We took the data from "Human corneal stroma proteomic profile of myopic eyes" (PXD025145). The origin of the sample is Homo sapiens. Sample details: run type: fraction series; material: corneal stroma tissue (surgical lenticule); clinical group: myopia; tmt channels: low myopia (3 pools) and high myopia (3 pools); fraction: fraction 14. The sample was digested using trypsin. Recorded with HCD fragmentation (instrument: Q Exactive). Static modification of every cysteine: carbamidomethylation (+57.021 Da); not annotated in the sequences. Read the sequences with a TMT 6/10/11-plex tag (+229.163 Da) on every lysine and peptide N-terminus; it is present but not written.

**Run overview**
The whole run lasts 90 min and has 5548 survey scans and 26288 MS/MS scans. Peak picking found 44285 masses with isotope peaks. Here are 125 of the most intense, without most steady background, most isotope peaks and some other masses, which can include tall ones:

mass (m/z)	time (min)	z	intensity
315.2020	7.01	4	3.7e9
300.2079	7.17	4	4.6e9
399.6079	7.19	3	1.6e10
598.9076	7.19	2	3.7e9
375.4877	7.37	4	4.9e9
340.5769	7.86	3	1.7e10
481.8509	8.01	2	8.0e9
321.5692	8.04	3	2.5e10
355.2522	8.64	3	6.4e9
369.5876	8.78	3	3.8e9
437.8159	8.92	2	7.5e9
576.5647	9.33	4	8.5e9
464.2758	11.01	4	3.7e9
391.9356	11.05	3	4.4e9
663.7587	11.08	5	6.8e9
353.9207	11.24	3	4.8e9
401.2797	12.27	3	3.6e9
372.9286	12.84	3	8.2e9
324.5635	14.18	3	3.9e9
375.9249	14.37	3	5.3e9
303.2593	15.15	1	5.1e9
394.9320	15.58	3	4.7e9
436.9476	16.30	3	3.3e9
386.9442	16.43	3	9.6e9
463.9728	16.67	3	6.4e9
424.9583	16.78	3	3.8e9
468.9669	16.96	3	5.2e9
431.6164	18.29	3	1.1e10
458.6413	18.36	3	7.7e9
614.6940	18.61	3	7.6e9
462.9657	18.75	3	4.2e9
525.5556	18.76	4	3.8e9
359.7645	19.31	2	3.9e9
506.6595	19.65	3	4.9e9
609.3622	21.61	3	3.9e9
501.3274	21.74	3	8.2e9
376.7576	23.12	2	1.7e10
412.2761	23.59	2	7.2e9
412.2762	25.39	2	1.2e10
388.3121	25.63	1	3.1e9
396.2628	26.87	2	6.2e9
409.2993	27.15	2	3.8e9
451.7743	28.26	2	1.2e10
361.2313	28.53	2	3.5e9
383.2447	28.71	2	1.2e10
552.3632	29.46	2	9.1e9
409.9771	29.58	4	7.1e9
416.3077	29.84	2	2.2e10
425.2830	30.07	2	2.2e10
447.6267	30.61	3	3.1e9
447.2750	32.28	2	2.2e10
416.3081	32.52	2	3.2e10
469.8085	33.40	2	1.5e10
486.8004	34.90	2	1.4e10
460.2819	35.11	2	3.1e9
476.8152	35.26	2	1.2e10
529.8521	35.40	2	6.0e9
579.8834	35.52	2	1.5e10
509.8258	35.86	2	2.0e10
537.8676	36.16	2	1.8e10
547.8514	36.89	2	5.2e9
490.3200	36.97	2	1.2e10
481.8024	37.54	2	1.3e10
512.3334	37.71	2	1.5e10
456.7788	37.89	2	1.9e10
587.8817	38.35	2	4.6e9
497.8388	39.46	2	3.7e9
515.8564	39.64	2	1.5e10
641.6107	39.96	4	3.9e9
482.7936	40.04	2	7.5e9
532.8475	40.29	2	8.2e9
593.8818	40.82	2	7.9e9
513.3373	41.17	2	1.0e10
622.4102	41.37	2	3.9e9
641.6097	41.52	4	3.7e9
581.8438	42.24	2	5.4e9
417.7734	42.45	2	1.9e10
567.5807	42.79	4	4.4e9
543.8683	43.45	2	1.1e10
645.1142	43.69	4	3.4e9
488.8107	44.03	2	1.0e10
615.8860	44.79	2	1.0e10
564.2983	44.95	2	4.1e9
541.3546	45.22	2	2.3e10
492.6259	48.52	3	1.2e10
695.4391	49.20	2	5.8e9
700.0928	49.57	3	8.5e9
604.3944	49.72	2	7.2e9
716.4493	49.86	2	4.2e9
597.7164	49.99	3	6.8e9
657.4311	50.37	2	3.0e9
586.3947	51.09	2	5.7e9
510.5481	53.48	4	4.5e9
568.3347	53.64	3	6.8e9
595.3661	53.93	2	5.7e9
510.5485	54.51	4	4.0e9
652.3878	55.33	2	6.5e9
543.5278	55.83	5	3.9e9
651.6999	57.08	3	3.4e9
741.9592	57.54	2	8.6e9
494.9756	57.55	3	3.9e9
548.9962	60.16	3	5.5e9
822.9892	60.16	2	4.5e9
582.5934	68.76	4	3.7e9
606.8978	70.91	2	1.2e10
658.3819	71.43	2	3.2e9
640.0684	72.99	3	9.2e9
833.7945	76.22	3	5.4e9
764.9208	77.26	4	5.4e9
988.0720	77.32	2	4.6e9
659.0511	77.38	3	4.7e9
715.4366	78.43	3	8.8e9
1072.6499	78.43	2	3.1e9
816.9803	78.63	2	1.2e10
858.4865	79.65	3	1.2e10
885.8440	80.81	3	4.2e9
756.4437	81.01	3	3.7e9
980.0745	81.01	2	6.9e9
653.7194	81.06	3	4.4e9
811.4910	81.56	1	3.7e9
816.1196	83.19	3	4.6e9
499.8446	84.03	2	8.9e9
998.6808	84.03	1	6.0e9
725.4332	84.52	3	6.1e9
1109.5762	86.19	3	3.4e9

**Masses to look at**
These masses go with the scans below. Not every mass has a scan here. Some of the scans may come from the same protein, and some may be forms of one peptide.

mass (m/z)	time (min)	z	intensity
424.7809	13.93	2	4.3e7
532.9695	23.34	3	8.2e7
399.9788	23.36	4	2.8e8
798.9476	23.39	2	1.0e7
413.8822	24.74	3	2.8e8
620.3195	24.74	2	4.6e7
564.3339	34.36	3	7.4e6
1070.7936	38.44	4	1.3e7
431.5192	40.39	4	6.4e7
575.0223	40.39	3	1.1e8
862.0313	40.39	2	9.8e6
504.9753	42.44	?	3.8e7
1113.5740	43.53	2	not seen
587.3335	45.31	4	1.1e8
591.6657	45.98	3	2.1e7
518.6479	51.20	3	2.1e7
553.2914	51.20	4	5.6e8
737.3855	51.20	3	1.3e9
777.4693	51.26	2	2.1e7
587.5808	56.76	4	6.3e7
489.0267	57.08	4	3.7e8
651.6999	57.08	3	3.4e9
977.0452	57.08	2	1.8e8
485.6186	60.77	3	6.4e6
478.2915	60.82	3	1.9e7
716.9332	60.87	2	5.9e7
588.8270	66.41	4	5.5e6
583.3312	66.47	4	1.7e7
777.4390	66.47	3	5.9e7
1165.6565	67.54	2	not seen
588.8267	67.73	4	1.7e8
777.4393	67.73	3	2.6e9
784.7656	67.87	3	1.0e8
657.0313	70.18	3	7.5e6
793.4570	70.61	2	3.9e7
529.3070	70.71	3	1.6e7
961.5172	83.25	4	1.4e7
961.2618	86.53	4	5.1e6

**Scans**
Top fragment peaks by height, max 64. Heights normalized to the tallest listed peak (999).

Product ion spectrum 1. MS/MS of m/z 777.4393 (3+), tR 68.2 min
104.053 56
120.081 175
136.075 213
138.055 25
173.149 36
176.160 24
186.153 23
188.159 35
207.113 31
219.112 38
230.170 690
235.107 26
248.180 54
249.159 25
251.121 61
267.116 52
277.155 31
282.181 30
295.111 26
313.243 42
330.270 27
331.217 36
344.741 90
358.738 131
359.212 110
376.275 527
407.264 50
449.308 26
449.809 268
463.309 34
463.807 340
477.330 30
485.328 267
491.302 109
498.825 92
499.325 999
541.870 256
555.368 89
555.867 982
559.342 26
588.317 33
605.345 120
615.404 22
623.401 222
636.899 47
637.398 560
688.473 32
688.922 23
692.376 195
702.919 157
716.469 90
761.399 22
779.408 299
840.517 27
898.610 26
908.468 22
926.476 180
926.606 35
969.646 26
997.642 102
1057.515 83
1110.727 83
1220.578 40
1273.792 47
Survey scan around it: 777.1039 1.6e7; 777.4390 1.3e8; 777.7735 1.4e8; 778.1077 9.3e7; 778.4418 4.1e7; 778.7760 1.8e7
Call: EKPLALYMFSSNDK
P(correct): 99%
Source protein: Aldehyde dehydrogenase, dimeric NADP-preferring (ALDH3A1, P30838)
Peaks accounted for:
m/z 376.275: y1
m/z 491.302: y2
m/z 605.345: y3
m/z 692.376: y4
m/z 779.408: y5
m/z 926.476: y6
m/z 1057.515: y7
m/z 1220.578: y8
m/z 359.212: b1
m/z 716.469: b2
m/z 358.738: b2++
m/z 407.264: b3++
m/z 926.606: b4
m/z 463.807: b4++
m/z 997.642: b5
m/z 499.325: b5++
m/z 1110.727: b6
m/z 555.867: b6++
m/z 1273.792: b7
m/z 637.398: b7++
m/z 702.919: b8++
m/z 588.317: y3-NH3
m/z 761.399: y5-H2O
m/z 908.468: y6-H2O
m/z 331.217: a1
m/z 688.473: a2
m/z 898.610: a4
m/z 969.646: a5
m/z 207.113: int(FS-CO)
m/z 235.107: int(FS)
m/z 249.159: int(LY-CO)
m/z 267.116: int(YM-CO)
m/z 277.155: int(LY)
m/z 282.181: int(PLA)
m/z 295.111: int(YM)
m/z 104.053: immonium M
m/z 120.081: immonium F
m/z 136.075: immonium Y
m/z 230.170: tag ion

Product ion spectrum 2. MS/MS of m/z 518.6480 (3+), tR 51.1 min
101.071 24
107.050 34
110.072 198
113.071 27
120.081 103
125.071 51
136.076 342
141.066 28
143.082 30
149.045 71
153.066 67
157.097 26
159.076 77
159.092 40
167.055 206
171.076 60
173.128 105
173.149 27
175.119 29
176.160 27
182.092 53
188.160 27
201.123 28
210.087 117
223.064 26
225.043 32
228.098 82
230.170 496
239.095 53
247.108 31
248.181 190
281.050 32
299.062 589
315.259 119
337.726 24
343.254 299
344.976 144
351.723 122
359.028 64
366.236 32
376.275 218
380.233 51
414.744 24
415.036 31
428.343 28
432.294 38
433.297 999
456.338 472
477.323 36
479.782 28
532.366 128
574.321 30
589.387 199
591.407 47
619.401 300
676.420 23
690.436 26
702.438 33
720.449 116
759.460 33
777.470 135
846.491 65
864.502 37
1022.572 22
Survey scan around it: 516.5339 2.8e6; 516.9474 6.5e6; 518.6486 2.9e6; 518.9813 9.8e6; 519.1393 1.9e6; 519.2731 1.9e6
Call: ILYTGSTGVGK
P(correct): 99%
Source protein: Aldehyde dehydrogenase, dimeric NADP-preferring (ALDH3A1, P30838)
Peaks accounted for:
m/z 376.275: y1
m/z 433.297: y2
m/z 532.366: y3
m/z 589.387: y4
m/z 690.436: y5
m/z 343.254: b1
m/z 456.338: b2
m/z 619.401: b3
m/z 720.449: b4
m/z 777.470: b5
m/z 864.502: b6
m/z 1022.572: b8
m/z 380.233: y6-H2O++
m/z 702.438: b4-H2O
m/z 759.460: b5-H2O
m/z 846.491: b6-H2O
m/z 315.259: a1
m/z 428.343: a2
m/z 591.407: a3
m/z 141.066: int(TG-H2O)
m/z 157.097: int(GV)
m/z 159.076: int(TG)
m/z 136.076: immonium Y
m/z 230.170: tag ion

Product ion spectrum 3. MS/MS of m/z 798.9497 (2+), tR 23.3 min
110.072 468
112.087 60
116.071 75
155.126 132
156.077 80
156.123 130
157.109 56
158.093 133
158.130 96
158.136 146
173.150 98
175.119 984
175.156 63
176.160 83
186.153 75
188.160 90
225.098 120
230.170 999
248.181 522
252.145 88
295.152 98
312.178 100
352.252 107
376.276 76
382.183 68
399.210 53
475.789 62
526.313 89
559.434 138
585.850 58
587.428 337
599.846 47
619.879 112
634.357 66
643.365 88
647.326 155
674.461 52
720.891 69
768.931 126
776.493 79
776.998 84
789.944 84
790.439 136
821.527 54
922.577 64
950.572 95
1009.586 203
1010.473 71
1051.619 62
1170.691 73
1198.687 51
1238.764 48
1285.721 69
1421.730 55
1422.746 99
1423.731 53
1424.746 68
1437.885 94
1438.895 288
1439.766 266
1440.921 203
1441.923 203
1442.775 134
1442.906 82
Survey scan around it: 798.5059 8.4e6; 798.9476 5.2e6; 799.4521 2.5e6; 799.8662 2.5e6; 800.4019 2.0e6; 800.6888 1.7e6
Call: KSFETFSHR
P(correct): 99%
Source protein: Aldehyde dehydrogenase, dimeric NADP-preferring (ALDH3A1, P30838)
Peaks accounted for:
m/z 175.119: y1
m/z 312.178: y2
m/z 399.210: y3
m/z 647.326: y5
m/z 1010.473: y8
m/z 587.428: b1
m/z 674.461: b2
m/z 821.527: b3
m/z 950.572: b4
m/z 475.789: b4++
m/z 1051.619: b5
m/z 526.313: b5++
m/z 1198.687: b6
m/z 599.846: b6++
m/z 1285.721: b7
m/z 643.365: b7++
m/z 157.109: y1-H2O
m/z 158.093: y1-NH3
m/z 295.152: y2-NH3
m/z 382.183: y3-NH3
m/z 634.357: b7-H2O++
m/z 559.434: a1
m/z 922.577: a4
m/z 1170.691: a6
m/z 789.944: parent-H2O++
m/z 790.439: parent-NH3++
m/z 110.072: immonium H
m/z 112.087: immonium R-NH3
m/z 230.170: tag ion

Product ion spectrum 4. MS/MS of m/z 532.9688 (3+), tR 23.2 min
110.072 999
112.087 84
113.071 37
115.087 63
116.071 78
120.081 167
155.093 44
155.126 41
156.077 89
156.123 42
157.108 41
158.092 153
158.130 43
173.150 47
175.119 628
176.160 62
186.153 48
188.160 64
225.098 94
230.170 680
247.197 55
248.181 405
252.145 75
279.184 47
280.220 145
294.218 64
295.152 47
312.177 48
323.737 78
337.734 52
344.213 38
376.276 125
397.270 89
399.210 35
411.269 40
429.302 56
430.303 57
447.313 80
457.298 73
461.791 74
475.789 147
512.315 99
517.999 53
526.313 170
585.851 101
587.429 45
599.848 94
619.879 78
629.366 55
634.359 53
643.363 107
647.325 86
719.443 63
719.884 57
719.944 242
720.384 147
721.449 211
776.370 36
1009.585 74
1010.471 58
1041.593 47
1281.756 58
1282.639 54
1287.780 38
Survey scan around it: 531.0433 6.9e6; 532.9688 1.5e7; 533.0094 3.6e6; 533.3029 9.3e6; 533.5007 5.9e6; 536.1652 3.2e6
Same neutral mass as scan 3, in a different charge state and at about the same time. The peaks in common include that scan's b5++, b6++, b7++, y1, y2, y3, y5 and y8.
Call: KSFETFSHR
P(correct): 99%
Source protein: Aldehyde dehydrogenase, dimeric NADP-preferring (ALDH3A1, P30838)
Peaks accounted for:
m/z 175.119: y1
m/z 312.177: y2
m/z 399.210: y3
m/z 647.325: y5
m/z 776.370: y6
m/z 1010.471: y8
m/z 587.429: b1
m/z 294.218: b1++
m/z 337.734: b2++
m/z 411.269: b3++
m/z 475.789: b4++
m/z 526.313: b5++
m/z 599.848: b6++
m/z 643.363: b7++
m/z 157.108: y1-H2O
m/z 158.092: y1-NH3
m/z 295.152: y2-NH3
m/z 634.359: b7-H2O++
m/z 225.098: int(SH)
m/z 110.072: immonium H
m/z 112.087: immonium R-NH3
m/z 120.081: immonium F
m/z 230.170: tag ion

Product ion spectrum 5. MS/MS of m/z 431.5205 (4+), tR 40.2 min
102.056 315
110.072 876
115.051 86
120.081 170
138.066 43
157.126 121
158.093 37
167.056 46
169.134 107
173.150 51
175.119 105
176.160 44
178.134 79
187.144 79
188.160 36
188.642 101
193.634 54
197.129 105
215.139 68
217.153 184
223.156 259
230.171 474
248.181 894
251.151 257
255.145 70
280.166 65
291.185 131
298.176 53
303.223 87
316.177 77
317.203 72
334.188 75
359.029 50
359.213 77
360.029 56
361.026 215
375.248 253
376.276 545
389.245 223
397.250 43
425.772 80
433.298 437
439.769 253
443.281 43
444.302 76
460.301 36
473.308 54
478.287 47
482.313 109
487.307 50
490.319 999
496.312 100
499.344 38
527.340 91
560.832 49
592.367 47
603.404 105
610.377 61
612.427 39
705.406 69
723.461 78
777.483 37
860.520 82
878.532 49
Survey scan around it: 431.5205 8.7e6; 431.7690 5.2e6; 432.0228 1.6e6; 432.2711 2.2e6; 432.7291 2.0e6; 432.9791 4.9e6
Call: HLTPVTLELGGK
P(correct): 99%
Source protein: Aldehyde dehydrogenase, dimeric NADP-preferring (ALDH3A1, P30838) (or a close relative)
Peaks accounted for:
m/z 376.276: y1
m/z 188.642: y1++
m/z 433.298: y2
m/z 217.153: y2++
m/z 490.319: y3
m/z 603.404: y4
m/z 291.185: b3++
m/z 777.483: b5
m/z 389.245: b5++
m/z 878.532: b6
m/z 439.769: b6++
m/z 496.312: b7++
m/z 560.832: b8++
m/z 860.520: b6-H2O
m/z 487.307: b7-H2O++
m/z 115.051: int(GG)
m/z 169.134: int(PV-CO)
m/z 187.144: int(LT-CO)
m/z 197.129: int(PV)
m/z 215.139: int(LT)
m/z 280.166: int(TPV-H2O)
m/z 298.176: int(TPV)
m/z 102.056: immonium E
m/z 110.072: immonium H
m/z 230.171: tag ion

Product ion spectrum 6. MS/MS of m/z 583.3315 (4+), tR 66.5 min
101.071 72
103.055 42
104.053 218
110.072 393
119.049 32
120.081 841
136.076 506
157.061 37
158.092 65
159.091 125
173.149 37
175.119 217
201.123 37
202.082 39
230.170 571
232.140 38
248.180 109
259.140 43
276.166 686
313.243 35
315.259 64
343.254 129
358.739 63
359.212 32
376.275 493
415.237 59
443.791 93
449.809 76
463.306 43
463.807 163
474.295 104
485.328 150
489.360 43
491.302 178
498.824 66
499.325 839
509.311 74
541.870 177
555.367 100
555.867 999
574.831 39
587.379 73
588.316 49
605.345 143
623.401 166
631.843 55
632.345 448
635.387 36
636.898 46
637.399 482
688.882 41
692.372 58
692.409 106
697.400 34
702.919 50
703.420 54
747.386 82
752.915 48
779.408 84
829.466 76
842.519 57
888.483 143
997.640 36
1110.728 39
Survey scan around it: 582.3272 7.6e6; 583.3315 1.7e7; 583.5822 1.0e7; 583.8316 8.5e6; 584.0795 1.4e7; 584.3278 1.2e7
The same neutral mass as scan 1, in a different charge state, but 2 min earlier. Recurring here: that scan's b6++, b7++, b8++, y1, y2, y3, y4 and y5.
Call: EKPLALYMFSSNDK
P(correct): 99%
Source protein: Aldehyde dehydrogenase, dimeric NADP-preferring (ALDH3A1, P30838)
Peaks accounted for:
m/z 376.275: y1
m/z 491.302: y2
m/z 605.345: y3
m/z 692.372: y4
m/z 779.408: y5
m/z 359.212: b1
m/z 358.739: b2++
m/z 463.807: b4++
m/z 997.640: b5
m/z 499.325: b5++
m/z 1110.728: b6
m/z 555.867: b6++
m/z 637.399: b7++
m/z 702.919: b8++
m/z 588.316: y3-NH3
m/z 202.082: int(SN)
m/z 104.053: immonium M
m/z 120.081: immonium F
m/z 136.076: immonium Y
m/z 230.170: tag ion
m/z 703.420: b8++ 13C

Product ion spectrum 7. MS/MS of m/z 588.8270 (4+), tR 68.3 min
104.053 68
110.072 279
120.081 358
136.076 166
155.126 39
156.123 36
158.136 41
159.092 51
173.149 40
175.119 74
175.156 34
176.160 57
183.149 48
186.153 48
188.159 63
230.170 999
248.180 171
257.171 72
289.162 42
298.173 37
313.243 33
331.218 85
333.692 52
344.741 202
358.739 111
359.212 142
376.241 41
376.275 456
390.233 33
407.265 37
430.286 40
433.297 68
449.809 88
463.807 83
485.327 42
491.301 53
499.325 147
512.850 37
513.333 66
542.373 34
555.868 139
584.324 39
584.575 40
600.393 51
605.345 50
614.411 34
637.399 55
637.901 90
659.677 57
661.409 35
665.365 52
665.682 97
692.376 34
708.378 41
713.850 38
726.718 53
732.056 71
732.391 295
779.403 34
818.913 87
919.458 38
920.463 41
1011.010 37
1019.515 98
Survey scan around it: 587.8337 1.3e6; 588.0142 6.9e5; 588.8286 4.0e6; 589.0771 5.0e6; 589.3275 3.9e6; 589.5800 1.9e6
Call: unknown

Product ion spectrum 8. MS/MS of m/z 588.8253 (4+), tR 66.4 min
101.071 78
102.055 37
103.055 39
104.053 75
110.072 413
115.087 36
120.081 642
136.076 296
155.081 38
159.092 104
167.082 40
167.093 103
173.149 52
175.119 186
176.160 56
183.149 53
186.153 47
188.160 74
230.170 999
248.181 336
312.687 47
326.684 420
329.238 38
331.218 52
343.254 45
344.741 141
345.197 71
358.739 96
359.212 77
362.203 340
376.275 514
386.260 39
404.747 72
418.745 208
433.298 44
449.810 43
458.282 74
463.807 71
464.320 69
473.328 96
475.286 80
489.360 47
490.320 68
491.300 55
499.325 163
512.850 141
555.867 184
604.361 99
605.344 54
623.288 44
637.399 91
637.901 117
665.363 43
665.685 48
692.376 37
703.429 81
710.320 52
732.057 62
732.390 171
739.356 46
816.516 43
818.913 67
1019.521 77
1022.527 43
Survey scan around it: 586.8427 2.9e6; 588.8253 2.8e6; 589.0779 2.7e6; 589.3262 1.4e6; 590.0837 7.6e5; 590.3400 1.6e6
Call: none found

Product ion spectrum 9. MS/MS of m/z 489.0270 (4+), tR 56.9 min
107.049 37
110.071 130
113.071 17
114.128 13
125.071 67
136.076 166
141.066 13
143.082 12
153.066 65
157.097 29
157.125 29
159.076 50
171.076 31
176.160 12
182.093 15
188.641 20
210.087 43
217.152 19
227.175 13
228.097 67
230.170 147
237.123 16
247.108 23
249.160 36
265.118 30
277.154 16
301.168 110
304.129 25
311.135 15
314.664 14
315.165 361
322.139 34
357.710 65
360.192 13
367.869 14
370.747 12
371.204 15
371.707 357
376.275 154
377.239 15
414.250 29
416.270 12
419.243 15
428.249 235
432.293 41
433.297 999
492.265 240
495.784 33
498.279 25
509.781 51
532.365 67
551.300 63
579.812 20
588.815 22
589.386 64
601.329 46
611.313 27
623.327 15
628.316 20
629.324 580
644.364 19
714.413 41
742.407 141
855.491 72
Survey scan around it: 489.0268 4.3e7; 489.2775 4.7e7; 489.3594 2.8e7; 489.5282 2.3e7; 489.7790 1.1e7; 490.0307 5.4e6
Relative to scan 2, the neutral mass is about 399.16 Da heavier. The peaks in common include that scan's y1, y2, y3 and y4. Moved by the same mass: that scan's b1 to 742.407 (b4 here), b2 to 855.491 (b5 here).
Call: FDHILYTGSTGVGK
P(correct): 99%
Source protein: Aldehyde dehydrogenase, dimeric NADP-preferring (ALDH3A1, P30838)
Peaks accounted for:
m/z 376.275: y1
m/z 188.641: y1++
m/z 433.297: y2
m/z 217.152: y2++
m/z 532.365: y3
m/z 589.386: y4
m/z 377.239: b1
m/z 492.265: b2
m/z 629.324: b3
m/z 315.165: b3++
m/z 742.407: b4
m/z 371.707: b4++
m/z 855.491: b5
m/z 428.249: b5++
m/z 509.781: b6++
m/z 588.815: b8++
m/z 416.270: y2-NH3
m/z 611.313: b3-H2O
m/z 419.243: b5-H2O++
m/z 551.300: b7-H2O++
m/z 579.812: b8-H2O++
m/z 623.327: b9-H2O++
m/z 601.329: a3
m/z 714.413: a4
m/z 141.066: int(TG-H2O)
m/z 157.097: int(GV)
m/z 159.076: int(TG)
m/z 227.175: int(IL)
m/z 237.123: int(YT-CO)
m/z 247.108: int(YT-H2O)
m/z 249.160: int(LY-CO)
m/z 265.118: int(YT)
m/z 277.154: int(LY)
m/z 304.129: int(YTG-H2O)
m/z 322.139: int(YTG)
m/z 110.071: immonium H
m/z 136.076: immonium Y
m/z 230.170: tag ion

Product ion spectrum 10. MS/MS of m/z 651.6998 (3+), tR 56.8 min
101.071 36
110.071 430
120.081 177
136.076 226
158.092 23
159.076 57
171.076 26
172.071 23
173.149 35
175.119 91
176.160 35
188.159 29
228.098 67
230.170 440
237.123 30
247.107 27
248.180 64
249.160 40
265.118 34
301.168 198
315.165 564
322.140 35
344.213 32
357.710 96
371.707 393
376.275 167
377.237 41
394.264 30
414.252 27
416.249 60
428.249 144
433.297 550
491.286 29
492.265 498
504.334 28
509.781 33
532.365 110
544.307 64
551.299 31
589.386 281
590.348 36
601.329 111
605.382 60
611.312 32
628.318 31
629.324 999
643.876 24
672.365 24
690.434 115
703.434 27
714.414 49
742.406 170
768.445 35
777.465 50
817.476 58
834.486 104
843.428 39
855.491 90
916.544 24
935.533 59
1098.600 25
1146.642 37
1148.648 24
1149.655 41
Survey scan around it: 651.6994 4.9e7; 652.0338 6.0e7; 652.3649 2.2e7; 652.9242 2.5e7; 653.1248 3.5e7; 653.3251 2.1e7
Same neutral mass as scan 9, in a different charge state and at about the same time. Shared peaks include that scan's b4++, b5, b5++, b6++, y1, y2, y3 and y4.
Call: FDHILYTGSTGVGK
P(correct): 99%
Source protein: Aldehyde dehydrogenase, dimeric NADP-preferring (ALDH3A1, P30838)
Peaks accounted for:
m/z 376.275: y1
m/z 433.297: y2
m/z 532.365: y3
m/z 589.386: y4
m/z 690.434: y5
m/z 777.465: y6
m/z 834.486: y7
m/z 935.533: y8
m/z 1098.600: y9
m/z 377.237: b1
m/z 492.265: b2
m/z 629.324: b3
m/z 315.165: b3++
m/z 742.406: b4
m/z 371.707: b4++
m/z 855.491: b5
m/z 428.249: b5++
m/z 509.781: b6++
m/z 611.312: b3-H2O
m/z 551.299: b7-H2O++
m/z 601.329: a3
m/z 714.414: a4
m/z 159.076: int(TG)
m/z 237.123: int(YT-CO)
m/z 247.107: int(YT-H2O)
m/z 265.118: int(YT)
m/z 322.140: int(YTG)
m/z 491.286: int(ILYT)
m/z 110.071: immonium H
m/z 120.081: immonium F
m/z 136.076: immonium Y
m/z 230.170: tag ion

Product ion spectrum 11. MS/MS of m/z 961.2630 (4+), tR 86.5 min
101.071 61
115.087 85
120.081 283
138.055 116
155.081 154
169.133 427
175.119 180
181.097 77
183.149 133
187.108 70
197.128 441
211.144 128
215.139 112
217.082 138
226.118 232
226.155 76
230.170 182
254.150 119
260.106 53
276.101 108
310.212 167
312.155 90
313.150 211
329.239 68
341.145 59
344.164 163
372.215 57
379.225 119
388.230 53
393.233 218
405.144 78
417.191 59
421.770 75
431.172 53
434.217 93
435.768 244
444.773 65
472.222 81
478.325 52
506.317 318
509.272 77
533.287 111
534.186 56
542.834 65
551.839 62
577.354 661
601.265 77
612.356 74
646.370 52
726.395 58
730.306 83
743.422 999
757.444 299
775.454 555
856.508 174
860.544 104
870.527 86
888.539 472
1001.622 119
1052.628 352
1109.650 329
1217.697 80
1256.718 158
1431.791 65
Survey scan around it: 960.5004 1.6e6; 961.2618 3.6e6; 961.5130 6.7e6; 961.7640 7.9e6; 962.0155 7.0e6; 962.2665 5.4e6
Call: YIAPTILTDVDPQSPVM[Oxidation]QEEIFGPVLPIVCVR
P(correct): 99%
Source protein: Aldehyde dehydrogenase, dimeric NADP-preferring (ALDH3A1, P30838)
Peaks accounted for:
m/z 175.119: y1
m/z 434.217: y3
m/z 533.287: y4
m/z 646.370: y5
m/z 743.422: y6
m/z 372.215: y6++
m/z 856.508: y7
m/z 1052.628: y9
m/z 1109.650: y10
m/z 1256.718: y11
m/z 393.233: b1
m/z 506.317: b2
m/z 577.354: b3
m/z 775.454: b5
m/z 888.539: b6
m/z 1001.622: b7
m/z 1217.697: b9
m/z 1431.791: b11
m/z 417.191: y3-NH3
m/z 726.395: y6-NH3
m/z 757.444: b5-H2O
m/z 870.527: b6-H2O
m/z 478.325: a2
m/z 860.544: a6
m/z 155.081: int(GP)
m/z 169.133: int(PV-CO)
m/z 183.149: int(LP-CO)
m/z 197.128: int(PV)
m/z 211.144: int(LP)
m/z 215.139: int(TI)
m/z 217.082: int(TD)
m/z 226.118: int(PQ)
m/z 254.150: int(GPV)
m/z 260.106: int(VC)
m/z 276.101: int(M[Oxidation]Q)
m/z 310.212: int(PVL)
m/z 312.155: int(VDP)
m/z 313.150: int(PQS)
m/z 341.145: int(DPQ)
m/z 344.164: int(PVM[Oxidation])
m/z 405.144: int(M[Oxidation]QE)
m/z 472.222: int(PVM[Oxidation]Q)
m/z 509.272: int(PQSPV)
m/z 534.186: int(M[Oxidation]QEE)
m/z 601.265: int(PVM[Oxidation]QE)
m/z 730.306: int(PVM[Oxidation]QEE)
m/z 101.071: immonium Q
m/z 120.081: immonium F
m/z 230.170: tag ion

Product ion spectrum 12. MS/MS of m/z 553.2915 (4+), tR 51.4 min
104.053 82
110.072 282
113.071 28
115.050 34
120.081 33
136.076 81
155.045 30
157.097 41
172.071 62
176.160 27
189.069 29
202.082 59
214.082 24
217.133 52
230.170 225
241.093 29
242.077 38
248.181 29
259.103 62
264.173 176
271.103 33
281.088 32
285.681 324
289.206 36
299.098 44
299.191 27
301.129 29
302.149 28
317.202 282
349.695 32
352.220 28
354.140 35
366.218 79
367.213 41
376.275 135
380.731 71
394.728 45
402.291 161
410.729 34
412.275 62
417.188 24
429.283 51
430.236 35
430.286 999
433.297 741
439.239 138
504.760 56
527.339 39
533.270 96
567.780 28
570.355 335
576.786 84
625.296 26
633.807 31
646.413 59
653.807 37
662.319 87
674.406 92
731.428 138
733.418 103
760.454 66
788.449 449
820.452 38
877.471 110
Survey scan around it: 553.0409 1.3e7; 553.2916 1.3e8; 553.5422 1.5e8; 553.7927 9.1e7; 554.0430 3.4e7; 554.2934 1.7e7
Call: SLPFGGVGNSGMGSYHGK
P(correct): 99%
Source protein: Aldehyde dehydrogenase, dimeric NADP-preferring (ALDH3A1, P30838)
Peaks accounted for:
m/z 376.275: y1
m/z 433.297: y2
m/z 570.355: y3
m/z 285.681: y3++
m/z 733.418: y4
m/z 367.213: y4++
m/z 820.452: y5
m/z 410.729: y5++
m/z 877.471: y6
m/z 439.239: y6++
m/z 504.760: y7++
m/z 533.270: y8++
m/z 576.786: y9++
m/z 633.807: y10++
m/z 662.319: y11++
m/z 317.202: b1
m/z 430.286: b2
m/z 527.339: b3
m/z 674.406: b4
m/z 731.428: b5
m/z 788.449: b6
m/z 430.236: y6-H2O++
m/z 567.780: y9-H2O++
m/z 625.296: y10-NH3++
m/z 653.807: y11-NH3++
m/z 412.275: b2-H2O
m/z 289.206: a1
m/z 402.291: a2
m/z 646.413: a4
m/z 760.454: a6
m/z 115.050: int(GG)
m/z 157.097: int(GV)
m/z 172.071: int(GN)
m/z 189.069: int(GM)
m/z 202.082: int(NS)
m/z 241.093: int(GNS-H2O)
m/z 259.103: int(GNS)
m/z 301.129: int(YH)
m/z 302.149: int(PFG)
m/z 104.053: immonium M
m/z 110.072: immonium H
m/z 120.081: immonium F
m/z 136.076: immonium Y
m/z 230.170: tag ion

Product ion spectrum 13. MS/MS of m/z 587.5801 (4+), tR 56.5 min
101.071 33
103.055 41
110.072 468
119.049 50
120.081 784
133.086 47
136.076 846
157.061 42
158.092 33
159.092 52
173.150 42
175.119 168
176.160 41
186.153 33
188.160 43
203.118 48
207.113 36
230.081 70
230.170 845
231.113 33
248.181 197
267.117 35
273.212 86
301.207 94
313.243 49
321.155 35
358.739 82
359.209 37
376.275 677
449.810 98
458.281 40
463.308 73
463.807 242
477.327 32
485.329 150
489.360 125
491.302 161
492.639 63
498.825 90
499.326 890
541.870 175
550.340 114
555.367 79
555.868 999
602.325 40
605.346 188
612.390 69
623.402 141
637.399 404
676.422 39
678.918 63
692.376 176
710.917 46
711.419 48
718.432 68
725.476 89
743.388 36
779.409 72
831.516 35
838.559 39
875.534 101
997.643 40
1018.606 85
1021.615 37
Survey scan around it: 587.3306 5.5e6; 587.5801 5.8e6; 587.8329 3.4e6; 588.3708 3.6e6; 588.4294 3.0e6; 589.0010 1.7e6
Call: EKPLALYM[Oxidation]FSSNDK with an M+1 precursor
P(correct): 99%
Source protein: Aldehyde dehydrogenase, dimeric NADP-preferring (ALDH3A1, P30838)
Peaks accounted for:
m/z 376.275: y1
m/z 491.302: y2
m/z 605.346: y3
m/z 692.376: y4
m/z 779.409: y5
m/z 359.209: b1
m/z 358.739: b2++
m/z 463.807: b4++
m/z 997.643: b5
m/z 499.326: b5++
m/z 555.868: b6++
m/z 637.399: b7++
m/z 710.917: b8++
m/z 120.081: immonium F
m/z 136.076: immonium Y
m/z 230.170: tag ion
m/z 711.419: b8++ 13C

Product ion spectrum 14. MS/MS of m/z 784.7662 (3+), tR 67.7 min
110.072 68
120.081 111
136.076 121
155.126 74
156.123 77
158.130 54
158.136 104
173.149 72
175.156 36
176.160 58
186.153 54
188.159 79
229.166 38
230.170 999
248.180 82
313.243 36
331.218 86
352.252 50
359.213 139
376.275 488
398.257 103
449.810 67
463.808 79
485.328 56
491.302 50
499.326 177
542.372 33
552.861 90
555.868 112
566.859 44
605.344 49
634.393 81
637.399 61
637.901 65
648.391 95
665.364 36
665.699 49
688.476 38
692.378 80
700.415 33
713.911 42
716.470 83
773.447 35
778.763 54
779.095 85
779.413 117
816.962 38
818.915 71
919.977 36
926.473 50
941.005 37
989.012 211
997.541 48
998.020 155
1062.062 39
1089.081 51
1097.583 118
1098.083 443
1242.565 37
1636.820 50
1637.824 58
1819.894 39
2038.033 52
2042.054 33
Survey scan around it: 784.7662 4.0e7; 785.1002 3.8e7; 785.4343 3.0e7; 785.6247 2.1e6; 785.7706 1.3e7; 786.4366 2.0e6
Call: unidentified

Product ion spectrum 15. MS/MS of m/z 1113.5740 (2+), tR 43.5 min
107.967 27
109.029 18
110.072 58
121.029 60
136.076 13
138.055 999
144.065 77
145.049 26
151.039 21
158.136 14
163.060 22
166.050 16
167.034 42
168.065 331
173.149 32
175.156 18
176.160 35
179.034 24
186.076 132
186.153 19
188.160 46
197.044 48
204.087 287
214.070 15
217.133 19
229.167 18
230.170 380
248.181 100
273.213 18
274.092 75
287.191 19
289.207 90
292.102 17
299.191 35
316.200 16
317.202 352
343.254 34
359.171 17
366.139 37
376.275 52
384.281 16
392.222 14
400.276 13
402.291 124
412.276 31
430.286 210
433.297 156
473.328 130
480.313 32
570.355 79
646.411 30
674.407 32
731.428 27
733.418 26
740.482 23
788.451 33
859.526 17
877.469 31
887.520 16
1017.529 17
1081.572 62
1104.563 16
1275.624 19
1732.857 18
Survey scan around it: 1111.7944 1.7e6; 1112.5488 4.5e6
Against scan 12, this peptide measures about 16.00 Da heavier. Recurring here: that scan's b4, b5, b6, y1, y2, y3, y4 and y6.
Call: SLPFGGVGNSGM[Oxidation]GSYHGK
P(correct): 99%
Source protein: Aldehyde dehydrogenase, dimeric NADP-preferring (ALDH3A1, P30838)
Peaks accounted for:
m/z 376.275: y1
m/z 433.297: y2
m/z 570.355: y3
m/z 733.418: y4
m/z 877.469: y6
m/z 317.202: b1
m/z 430.286: b2
m/z 674.407: b4
m/z 731.428: b5
m/z 788.451: b6
m/z 887.520: b7
m/z 1017.529: y8-CH4SO
m/z 1275.624: y11-CH4SO
m/z 1732.857: y16-CH4SO
m/z 412.276: b2-H2O
m/z 289.207: a1
m/z 402.291: a2
m/z 646.411: a4
m/z 859.526: a7
m/z 1081.572: parent-CH4SO++
m/z 1104.563: parent-H2O++
m/z 359.171: int(PFGG)
m/z 110.072: immonium H
m/z 136.076: immonium Y
m/z 230.170: tag ion

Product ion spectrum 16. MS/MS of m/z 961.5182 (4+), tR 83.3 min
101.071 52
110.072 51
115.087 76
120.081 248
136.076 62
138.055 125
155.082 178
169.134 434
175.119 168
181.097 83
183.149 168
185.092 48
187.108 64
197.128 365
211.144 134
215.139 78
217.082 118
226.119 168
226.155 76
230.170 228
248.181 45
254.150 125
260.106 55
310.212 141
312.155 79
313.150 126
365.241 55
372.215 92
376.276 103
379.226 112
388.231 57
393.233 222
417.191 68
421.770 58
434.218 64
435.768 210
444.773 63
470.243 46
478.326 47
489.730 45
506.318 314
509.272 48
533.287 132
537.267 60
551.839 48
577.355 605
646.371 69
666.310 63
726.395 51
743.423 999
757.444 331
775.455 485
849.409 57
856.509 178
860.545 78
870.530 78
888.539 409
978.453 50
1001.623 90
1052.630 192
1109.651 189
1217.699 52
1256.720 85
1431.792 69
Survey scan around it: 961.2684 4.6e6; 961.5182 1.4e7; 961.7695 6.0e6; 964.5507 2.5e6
Call: YIAPTILTDVDPQSPVM[Oxidation]QEEIFGPVLPIVCVR with an M+1 precursor
P(correct): 55%
Next best: YIAPTILTDVDP[Oxidation]QSPVMQEEIFGPVLPIVCVR with an M+1 precursor - 20%; YIAPTILTDVDPQSP[Oxidation]VMQEEIFGPVLPIVCVR with an M+1 precursor - 20%
The site of the modification is ambiguous.
Source protein: Aldehyde dehydrogenase, dimeric NADP-preferring (ALDH3A1, P30838)
Peaks accounted for (best match):
m/z 175.119: y1
m/z 434.218: y3
m/z 533.287: y4
m/z 646.371: y5
m/z 743.423: y6
m/z 372.215: y6++
m/z 856.509: y7
m/z 1052.630: y9
m/z 1109.651: y10
m/z 1256.720: y11
m/z 393.233: b1
m/z 506.318: b2
m/z 577.355: b3
m/z 775.455: b5
m/z 888.539: b6
m/z 1001.623: b7
m/z 1217.699: b9
m/z 1431.792: b11
m/z 417.191: y3-NH3
m/z 726.395: y6-NH3
m/z 757.444: b5-H2O
m/z 870.530: b6-H2O
m/z 365.241: a1
m/z 478.326: a2
m/z 860.545: a6
m/z 155.082: int(GP)
m/z 169.134: int(PV-CO)
m/z 183.149: int(LP-CO)
m/z 185.092: int(SP)
m/z 197.128: int(PV)
m/z 211.144: int(LP)
m/z 215.139: int(TI)
m/z 217.082: int(TD)
m/z 226.119: int(PQ)
m/z 254.150: int(GPV)
m/z 260.106: int(VC)
m/z 310.212: int(PVL)
m/z 312.155: int(VDP)
m/z 313.150: int(PQS)
m/z 470.243: int(PIVC)
m/z 509.272: int(PQSPV)
m/z 101.071: immonium Q
m/z 120.081: immonium F
m/z 136.076: immonium Y
m/z 230.170: tag ion

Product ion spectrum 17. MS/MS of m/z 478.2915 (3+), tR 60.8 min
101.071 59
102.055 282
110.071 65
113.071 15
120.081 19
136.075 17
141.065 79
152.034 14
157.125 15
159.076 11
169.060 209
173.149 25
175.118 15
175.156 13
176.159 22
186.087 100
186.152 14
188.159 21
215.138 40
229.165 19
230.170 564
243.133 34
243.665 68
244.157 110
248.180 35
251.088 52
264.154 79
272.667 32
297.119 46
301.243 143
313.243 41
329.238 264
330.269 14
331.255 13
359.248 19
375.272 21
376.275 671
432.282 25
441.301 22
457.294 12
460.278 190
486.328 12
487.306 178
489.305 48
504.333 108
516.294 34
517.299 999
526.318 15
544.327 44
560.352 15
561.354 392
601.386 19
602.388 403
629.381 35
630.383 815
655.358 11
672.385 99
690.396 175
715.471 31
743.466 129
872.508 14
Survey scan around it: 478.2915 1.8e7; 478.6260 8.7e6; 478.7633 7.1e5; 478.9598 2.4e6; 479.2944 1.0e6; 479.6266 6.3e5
Call: VMGLIEGQK
P(correct): 99%
Source protein: Aldehyde dehydrogenase, dimeric NADP-preferring (ALDH3A1, P30838)
Peaks accounted for:
m/z 376.275: y1
m/z 504.333: y2
m/z 561.354: y3
m/z 690.396: y4
m/z 329.238: b1
m/z 460.278: b2
m/z 517.299: b3
m/z 630.383: b4
m/z 743.466: b5
m/z 872.508: b6
m/z 359.248: y1-NH3
m/z 244.157: y2-NH3++
m/z 544.327: y3-NH3
m/z 272.667: y3-NH3++
m/z 672.385: y4-H2O
m/z 301.243: a1
m/z 432.282: a2
m/z 489.305: a3
m/z 602.388: a4
m/z 715.471: a5
m/z 186.087: int(GQ)
m/z 215.138: int(IE-CO)
m/z 243.133: int(IE)
m/z 101.071: immonium Q
m/z 102.055: immonium E
m/z 230.170: tag ion

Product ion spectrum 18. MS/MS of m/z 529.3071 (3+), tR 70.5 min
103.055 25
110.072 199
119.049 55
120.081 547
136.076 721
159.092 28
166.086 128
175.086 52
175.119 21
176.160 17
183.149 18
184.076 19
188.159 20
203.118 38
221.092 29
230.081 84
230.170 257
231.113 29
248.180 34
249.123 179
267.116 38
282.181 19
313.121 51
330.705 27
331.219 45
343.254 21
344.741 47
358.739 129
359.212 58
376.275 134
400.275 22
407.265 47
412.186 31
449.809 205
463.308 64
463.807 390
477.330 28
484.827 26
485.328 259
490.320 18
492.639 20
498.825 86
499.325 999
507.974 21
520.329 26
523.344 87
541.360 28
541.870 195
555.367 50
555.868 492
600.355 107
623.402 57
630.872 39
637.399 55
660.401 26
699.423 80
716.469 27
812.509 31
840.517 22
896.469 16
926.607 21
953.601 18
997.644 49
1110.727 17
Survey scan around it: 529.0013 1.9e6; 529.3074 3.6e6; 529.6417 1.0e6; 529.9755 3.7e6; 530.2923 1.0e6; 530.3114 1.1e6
Compared with scan 1, the neutral mass is about 744.40 Da lighter. Shared peaks include scan 1's b3++, b4, b4++, b5, b5++, b6, b6++ and b7++. Moved by the same mass: scan 1's y7 to 313.121 (y2 here).
Call: EKPLALYM[Oxidation]F
P(correct): 99%
Source protein: Aldehyde dehydrogenase, dimeric NADP-preferring (ALDH3A1, P30838)
Peaks accounted for:
m/z 166.086: y1
m/z 313.121: y2
m/z 359.212: b1
m/z 716.469: b2
m/z 358.739: b2++
m/z 407.265: b3++
m/z 926.607: b4
m/z 463.807: b4++
m/z 997.644: b5
m/z 499.325: b5++
m/z 1110.727: b6
m/z 555.868: b6++
m/z 637.399: b7++
m/z 249.123: y2-CH4SO
m/z 412.186: y3-CH4SO
m/z 490.320: b5-H2O++
m/z 331.219: a1
m/z 507.974: parent-CH4SO+++
m/z 282.181: int(PLA)
m/z 120.081: immonium F
m/z 136.076: immonium Y
m/z 230.170: tag ion

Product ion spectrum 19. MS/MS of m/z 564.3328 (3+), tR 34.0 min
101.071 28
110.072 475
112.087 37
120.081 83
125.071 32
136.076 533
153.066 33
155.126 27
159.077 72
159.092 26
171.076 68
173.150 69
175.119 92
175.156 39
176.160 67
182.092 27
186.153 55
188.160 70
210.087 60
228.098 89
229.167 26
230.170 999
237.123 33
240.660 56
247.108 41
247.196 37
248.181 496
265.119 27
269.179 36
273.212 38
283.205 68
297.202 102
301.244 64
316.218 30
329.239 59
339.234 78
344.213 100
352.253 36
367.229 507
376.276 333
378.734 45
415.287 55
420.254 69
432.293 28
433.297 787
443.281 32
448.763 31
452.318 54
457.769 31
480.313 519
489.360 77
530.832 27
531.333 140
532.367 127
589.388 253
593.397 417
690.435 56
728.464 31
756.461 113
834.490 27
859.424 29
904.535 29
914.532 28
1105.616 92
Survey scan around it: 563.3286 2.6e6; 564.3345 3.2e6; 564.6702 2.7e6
Compared with scan 2, the neutral mass is about 137.05 Da heavier. Shared peaks include scan 2's y1, y2, y3, y4 and y5. Moved by the same mass: scan 2's b1 to 480.313 (b2 here), b2 to 593.397 (b3 here), b3 to 756.461 (b4 here), b5 to 914.532 (b6 here).
Call: HILYTGSTGVGK
P(correct): 99%
Source protein: Aldehyde dehydrogenase, dimeric NADP-preferring (ALDH3A1, P30838)
Peaks accounted for:
m/z 376.276: y1
m/z 433.297: y2
m/z 532.367: y3
m/z 589.388: y4
m/z 690.435: y5
m/z 834.490: y7
m/z 367.229: b1
m/z 480.313: b2
m/z 240.660: b2++
m/z 593.397: b3
m/z 297.202: b3++
m/z 756.461: b4
m/z 378.734: b4++
m/z 914.532: b6
m/z 457.769: b6++
m/z 415.287: y2-H2O
m/z 420.254: b5-H2O++
m/z 448.763: b6-H2O++
m/z 339.234: a1
m/z 452.318: a2
m/z 728.464: a4
m/z 159.077: int(TG)
m/z 237.123: int(YT-CO)
m/z 247.108: int(YT-H2O)
m/z 265.119: int(YT)
m/z 110.072: immonium H
m/z 136.076: immonium Y
m/z 230.170: tag ion

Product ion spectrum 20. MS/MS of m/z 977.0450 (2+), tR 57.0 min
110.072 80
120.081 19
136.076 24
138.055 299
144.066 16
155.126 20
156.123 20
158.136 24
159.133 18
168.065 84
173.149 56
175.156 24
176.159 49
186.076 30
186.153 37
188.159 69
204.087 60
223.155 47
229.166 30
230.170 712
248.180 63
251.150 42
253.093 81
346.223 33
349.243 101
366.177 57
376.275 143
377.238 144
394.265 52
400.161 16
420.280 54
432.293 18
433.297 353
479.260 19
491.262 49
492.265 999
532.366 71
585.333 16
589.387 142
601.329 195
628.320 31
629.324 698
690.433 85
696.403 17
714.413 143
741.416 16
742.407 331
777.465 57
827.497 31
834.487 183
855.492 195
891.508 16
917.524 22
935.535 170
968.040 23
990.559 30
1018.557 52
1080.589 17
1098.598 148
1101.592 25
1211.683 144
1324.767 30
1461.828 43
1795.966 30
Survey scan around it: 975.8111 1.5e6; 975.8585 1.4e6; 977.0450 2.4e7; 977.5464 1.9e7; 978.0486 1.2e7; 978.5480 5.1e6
Same neutral mass as scan 10, at another charge and at about the same time. Recurring here: that scan's y2, y3, y4, y5, y6, y7, y8 and y9.
Call: FDHILYTGSTGVGK
P(correct): 99%
Source protein: Aldehyde dehydrogenase, dimeric NADP-preferring (ALDH3A1, P30838)
Peaks accounted for:
m/z 376.275: y1
m/z 433.297: y2
m/z 532.366: y3
m/z 589.387: y4
m/z 690.433: y5
m/z 777.465: y6
m/z 834.487: y7
m/z 935.535: y8
m/z 1098.598: y9
m/z 1211.683: y10
m/z 1324.767: y11
m/z 1461.828: y12
m/z 377.238: b1
m/z 492.265: b2
m/z 629.324: b3
m/z 742.407: b4
m/z 855.492: b5
m/z 1018.557: b6
m/z 917.524: y8-H2O
m/z 1080.589: y9-H2O
m/z 1101.592: b7-H2O
m/z 349.243: a1
m/z 601.329: a3
m/z 714.413: a4
m/z 827.497: a5
m/z 990.559: a6
m/z 968.040: parent-H2O++
m/z 223.155: int(HI-CO)
m/z 251.150: int(HI)
m/z 253.093: int(DH)
m/z 366.177: int(DHI)
m/z 479.260: int(DHIL)
m/z 110.072: immonium H
m/z 120.081: immonium F
m/z 136.076: immonium Y
m/z 230.170: tag ion

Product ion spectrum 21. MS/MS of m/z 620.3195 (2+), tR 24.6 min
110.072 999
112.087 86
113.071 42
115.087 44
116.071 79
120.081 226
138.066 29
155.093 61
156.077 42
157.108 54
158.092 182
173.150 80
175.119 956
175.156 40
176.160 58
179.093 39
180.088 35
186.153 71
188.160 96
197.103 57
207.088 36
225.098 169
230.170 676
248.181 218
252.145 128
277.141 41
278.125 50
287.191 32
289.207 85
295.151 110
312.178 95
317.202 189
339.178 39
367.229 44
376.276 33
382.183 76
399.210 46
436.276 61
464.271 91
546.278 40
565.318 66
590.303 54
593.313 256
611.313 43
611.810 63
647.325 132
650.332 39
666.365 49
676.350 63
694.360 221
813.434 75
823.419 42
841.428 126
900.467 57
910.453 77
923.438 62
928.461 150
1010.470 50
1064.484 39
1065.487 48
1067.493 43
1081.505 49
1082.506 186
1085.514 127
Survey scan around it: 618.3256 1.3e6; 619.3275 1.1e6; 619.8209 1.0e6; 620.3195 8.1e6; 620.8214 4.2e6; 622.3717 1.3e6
Against scan 4, the neutral mass is about 357.26 Da lighter. Recurring here: scan 4's y1, y2, y3 and y5.
Call: SFETFSHR
P(correct): 99%
Source protein: Aldehyde dehydrogenase, dimeric NADP-preferring (ALDH3A1, P30838)
Peaks accounted for:
m/z 175.119: y1
m/z 312.178: y2
m/z 399.210: y3
m/z 546.278: y4
m/z 647.325: y5
m/z 923.438: y7
m/z 317.202: b1
m/z 464.271: b2
m/z 593.313: b3
m/z 694.360: b4
m/z 841.428: b5
m/z 928.461: b6
m/z 157.108: y1-H2O
m/z 158.092: y1-NH3
m/z 295.151: y2-NH3
m/z 382.183: y3-NH3
m/z 676.350: b4-H2O
m/z 823.419: b5-H2O
m/z 910.453: b6-H2O
m/z 289.207: a1
m/z 436.276: a2
m/z 565.318: a3
m/z 666.365: a4
m/z 813.434: a5
m/z 900.467: a6
m/z 611.313: parent-H2O++
m/z 611.810: parent-NH3++
m/z 197.103: int(SH-CO)
m/z 207.088: int(SH-H2O)
m/z 225.098: int(SH)
m/z 110.072: immonium H
m/z 112.087: immonium R-NH3
m/z 120.081: immonium F
m/z 230.170: tag ion

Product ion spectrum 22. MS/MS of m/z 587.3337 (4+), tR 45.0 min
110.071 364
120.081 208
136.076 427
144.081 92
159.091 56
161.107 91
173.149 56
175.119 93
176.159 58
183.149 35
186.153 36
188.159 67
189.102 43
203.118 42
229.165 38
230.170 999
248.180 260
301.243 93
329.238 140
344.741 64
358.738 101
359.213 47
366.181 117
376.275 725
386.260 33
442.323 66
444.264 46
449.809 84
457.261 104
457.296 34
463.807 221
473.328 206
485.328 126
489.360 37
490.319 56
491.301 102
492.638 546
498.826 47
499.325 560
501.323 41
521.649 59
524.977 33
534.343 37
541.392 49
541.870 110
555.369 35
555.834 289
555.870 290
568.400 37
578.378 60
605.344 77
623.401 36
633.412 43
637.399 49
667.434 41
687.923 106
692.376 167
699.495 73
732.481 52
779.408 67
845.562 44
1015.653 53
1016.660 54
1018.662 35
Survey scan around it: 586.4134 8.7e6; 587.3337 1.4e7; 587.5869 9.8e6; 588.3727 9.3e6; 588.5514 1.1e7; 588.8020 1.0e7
Relative to scan 6, this peptide measures about 16.01 Da heavier. Shared peaks include scan 6's b5++, b6++, b7++, y1, y2, y3, y4 and y5.
Call: EKPLALYM[Oxidation]FSSNDK
P(correct): 90%
Source protein: Aldehyde dehydrogenase, dimeric NADP-preferring (ALDH3A1, P30838)
Peaks accounted for:
m/z 376.275: y1
m/z 491.301: y2
m/z 605.344: y3
m/z 692.376: y4
m/z 779.408: y5
m/z 359.213: b1
m/z 358.738: b2++
m/z 463.807: b4++
m/z 499.325: b5++
m/z 555.870: b6++
m/z 637.399: b7++
m/z 490.319: b5-H2O++
m/z 568.400: int(KPL)
m/z 120.081: immonium F
m/z 136.076: immonium Y
m/z 230.170: tag ion

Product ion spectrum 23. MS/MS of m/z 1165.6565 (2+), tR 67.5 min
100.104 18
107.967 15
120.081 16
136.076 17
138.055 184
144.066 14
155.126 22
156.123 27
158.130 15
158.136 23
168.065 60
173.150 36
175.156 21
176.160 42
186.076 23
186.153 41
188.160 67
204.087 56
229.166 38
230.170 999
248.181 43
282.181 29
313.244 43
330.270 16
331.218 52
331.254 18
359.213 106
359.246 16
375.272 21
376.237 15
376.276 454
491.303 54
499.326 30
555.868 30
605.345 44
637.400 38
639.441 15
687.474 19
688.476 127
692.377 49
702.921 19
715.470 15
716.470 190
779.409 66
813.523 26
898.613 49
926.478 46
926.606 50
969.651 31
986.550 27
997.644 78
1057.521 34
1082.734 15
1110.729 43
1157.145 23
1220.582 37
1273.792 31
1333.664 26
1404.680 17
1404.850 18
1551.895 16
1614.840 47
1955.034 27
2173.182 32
The same neutral mass as scan 6, at another charge. The peaks in common include that scan's b6, b7++, b8++, y1, y2, y3, y4 and y5.
Call: EKPLALYMFSSNDK
P(correct): 99%
Source protein: Aldehyde dehydrogenase, dimeric NADP-preferring (ALDH3A1, P30838)
Peaks accounted for:
m/z 376.276: y1
m/z 491.303: y2
m/z 605.345: y3
m/z 692.377: y4
m/z 779.409: y5
m/z 926.478: y6
m/z 1057.521: y7
m/z 1220.582: y8
m/z 1333.664: y9
m/z 1614.840: y12
m/z 986.550: y13++
m/z 359.213: b1
m/z 716.470: b2
m/z 813.523: b3
m/z 926.606: b4
m/z 997.644: b5
m/z 1110.729: b6
m/z 1273.792: b7
m/z 637.400: b7++
m/z 702.921: b8++
m/z 1551.895: b9
m/z 1955.034: b13
m/z 359.246: y1-NH3
m/z 331.218: a1
m/z 688.476: a2
m/z 898.613: a4
m/z 969.651: a5
m/z 1082.734: a6
m/z 1157.145: parent-NH3++
m/z 282.181: int(PLA)
m/z 639.441: int(KPLA)
m/z 120.081: immonium F
m/z 136.076: immonium Y
m/z 230.170: tag ion

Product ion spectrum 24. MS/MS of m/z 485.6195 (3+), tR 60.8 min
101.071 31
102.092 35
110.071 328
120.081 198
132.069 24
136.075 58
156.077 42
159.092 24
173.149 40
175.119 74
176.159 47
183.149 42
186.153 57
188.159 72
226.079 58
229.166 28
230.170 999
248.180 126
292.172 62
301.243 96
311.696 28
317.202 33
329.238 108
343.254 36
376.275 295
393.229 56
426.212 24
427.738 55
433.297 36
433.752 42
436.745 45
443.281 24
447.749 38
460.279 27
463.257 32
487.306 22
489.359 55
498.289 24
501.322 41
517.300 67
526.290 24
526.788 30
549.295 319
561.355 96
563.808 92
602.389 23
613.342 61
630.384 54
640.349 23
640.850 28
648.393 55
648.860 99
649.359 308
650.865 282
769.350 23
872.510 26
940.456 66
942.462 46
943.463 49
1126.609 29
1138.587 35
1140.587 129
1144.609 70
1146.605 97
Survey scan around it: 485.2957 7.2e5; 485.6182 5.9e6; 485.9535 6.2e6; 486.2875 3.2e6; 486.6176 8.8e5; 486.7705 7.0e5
Relative to scan 17, this peptide measures about 21.98 Da heavier. Shared peaks include scan 17's b1, b2, b3, b4, y1 and y3.
Call: VMGLIEGQK plus a sodium ion in place of a proton (+21.982 Da), site not determined
P(correct): 90%
Source protein: Aldehyde dehydrogenase, dimeric NADP-preferring (ALDH3A1, P30838)
Peaks accounted for:
m/z 376.275: y1
m/z 561.355: y3
m/z 498.289: y7++
m/z 1126.609: y8
m/z 563.808: y8++
m/z 329.238: b1
m/z 460.279: b2
m/z 517.300: b3
m/z 630.384: b4
m/z 487.306: y2-NH3
m/z 301.243: a1
m/z 602.389: a4
m/z 101.071: immonium Q
m/z 230.170: tag ion

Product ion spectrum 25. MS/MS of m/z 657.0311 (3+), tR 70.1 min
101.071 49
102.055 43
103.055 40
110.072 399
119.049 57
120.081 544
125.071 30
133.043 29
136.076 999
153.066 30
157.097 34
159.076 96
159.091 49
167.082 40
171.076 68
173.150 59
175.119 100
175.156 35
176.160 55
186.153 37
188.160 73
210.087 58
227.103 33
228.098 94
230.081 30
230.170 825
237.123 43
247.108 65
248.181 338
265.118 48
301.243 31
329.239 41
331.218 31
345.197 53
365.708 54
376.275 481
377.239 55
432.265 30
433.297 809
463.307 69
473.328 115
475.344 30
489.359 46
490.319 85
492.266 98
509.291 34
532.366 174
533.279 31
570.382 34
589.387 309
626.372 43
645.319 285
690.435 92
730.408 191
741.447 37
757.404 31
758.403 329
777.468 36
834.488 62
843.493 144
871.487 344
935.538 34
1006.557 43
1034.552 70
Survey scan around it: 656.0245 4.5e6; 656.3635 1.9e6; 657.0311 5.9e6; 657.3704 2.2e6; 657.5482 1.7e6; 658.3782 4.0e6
Compared with scan 9, this peptide measures about 15.99 Da heavier. Shared peaks include scan 9's b1, b2, y1, y2, y3 and y4. Moved by the same mass: that scan's b3 to 645.319, b4 to 758.403, b5 to 871.487.
Call: FDH[Oxidation]ILYTGSTGVGK
P(correct): 90%
Source protein: Aldehyde dehydrogenase, dimeric NADP-preferring (ALDH3A1, P30838)
Peaks accounted for:
m/z 376.275: y1
m/z 433.297: y2
m/z 532.366: y3
m/z 589.387: y4
m/z 690.435: y5
m/z 777.468: y6
m/z 834.488: y7
m/z 935.538: y8
m/z 377.239: b1
m/z 492.266: b2
m/z 645.319: b3
m/z 758.403: b4
m/z 871.487: b5
m/z 1034.552: b6
m/z 730.408: y12-H2O++
m/z 843.493: a5
m/z 1006.557: a6
m/z 157.097: int(GV)
m/z 159.076: int(TG)
m/z 237.123: int(YT-CO)
m/z 247.108: int(YT-H2O)
m/z 265.118: int(YT)
m/z 110.072: immonium H
m/z 120.081: immonium F
m/z 136.076: immonium Y
m/z 230.170: tag ion

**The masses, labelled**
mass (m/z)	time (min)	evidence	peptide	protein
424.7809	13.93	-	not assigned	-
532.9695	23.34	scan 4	KSFETFSHR	ALDH3A1
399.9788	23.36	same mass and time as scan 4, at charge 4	KSFETFSHR	ALDH3A1
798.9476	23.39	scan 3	KSFETFSHR	ALDH3A1
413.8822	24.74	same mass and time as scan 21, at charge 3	SFETFSHR	ALDH3A1
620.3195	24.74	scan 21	SFETFSHR	ALDH3A1
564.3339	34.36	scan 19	HILYTGSTGVGK	ALDH3A1
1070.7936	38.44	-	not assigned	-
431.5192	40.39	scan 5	HLTPVTLELGGK	ALDH3A1 (or a close relative)
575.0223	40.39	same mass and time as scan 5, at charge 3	HLTPVTLELGGK	ALDH3A1 (or a close relative)
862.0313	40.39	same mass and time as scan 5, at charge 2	HLTPVTLELGGK	ALDH3A1 (or a close relative)
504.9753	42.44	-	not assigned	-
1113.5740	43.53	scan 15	SLPFGGVGNSGM[Oxidation]GSYHGK	ALDH3A1
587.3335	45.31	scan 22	EKPLALYM[Oxidation]FSSNDK	ALDH3A1
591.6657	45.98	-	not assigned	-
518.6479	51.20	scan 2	ILYTGSTGVGK	ALDH3A1
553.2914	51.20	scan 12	SLPFGGVGNSGMGSYHGK	ALDH3A1
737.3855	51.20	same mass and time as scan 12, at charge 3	SLPFGGVGNSGMGSYHGK	ALDH3A1
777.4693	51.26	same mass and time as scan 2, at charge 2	ILYTGSTGVGK	ALDH3A1
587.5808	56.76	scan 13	EKPLALYM[Oxidation]FSSNDK with an M+1 precursor	ALDH3A1
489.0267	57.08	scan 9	FDHILYTGSTGVGK	ALDH3A1
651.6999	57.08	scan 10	FDHILYTGSTGVGK	ALDH3A1
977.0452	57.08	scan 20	FDHILYTGSTGVGK	ALDH3A1
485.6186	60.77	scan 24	VMGLIEGQK with a sodium ion in place of a proton (+21.982 Da) (unlocalised)	ALDH3A1
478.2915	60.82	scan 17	VMGLIEGQK	ALDH3A1
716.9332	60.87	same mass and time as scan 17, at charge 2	VMGLIEGQK	ALDH3A1
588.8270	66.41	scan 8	not assigned	-
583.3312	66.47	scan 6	EKPLALYMFSSNDK	ALDH3A1
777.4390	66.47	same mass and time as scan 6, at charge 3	EKPLALYMFSSNDK	ALDH3A1
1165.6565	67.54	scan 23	EKPLALYMFSSNDK	ALDH3A1
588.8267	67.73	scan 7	not assigned	-
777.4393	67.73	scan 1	EKPLALYMFSSNDK	ALDH3A1
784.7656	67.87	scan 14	not assigned	-
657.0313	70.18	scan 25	FDH[Oxidation]ILYTGSTGVGK	ALDH3A1
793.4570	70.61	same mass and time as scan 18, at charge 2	EKPLALYM[Oxidation]F	ALDH3A1
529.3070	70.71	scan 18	EKPLALYM[Oxidation]F	ALDH3A1
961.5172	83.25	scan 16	YIAPTILTDVDPQSPVM[Oxidation]QEEIFGPVLPIVCVR with an M+1 precursor (site uncertain)	ALDH3A1
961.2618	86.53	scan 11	YIAPTILTDVDPQSPVM[Oxidation]QEEIFGPVLPIVCVR	ALDH3A1

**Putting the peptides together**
- Scans 1, 2, 3, 4, 5, 6, 9, 10, 11, 12, 13, 15, 16, 17, 18, 19, 20, 21, 22, 23, 24 and 25: 11 peptides of Aldehyde dehydrogenase, dimeric NADP-preferring (ALDH3A1, P30838). These scans cover residues 181-194, 203-214, 294-302, 315-346, 359-372 and 399-425 of its 453 residues. 1 of the peptides could also come from a close relative.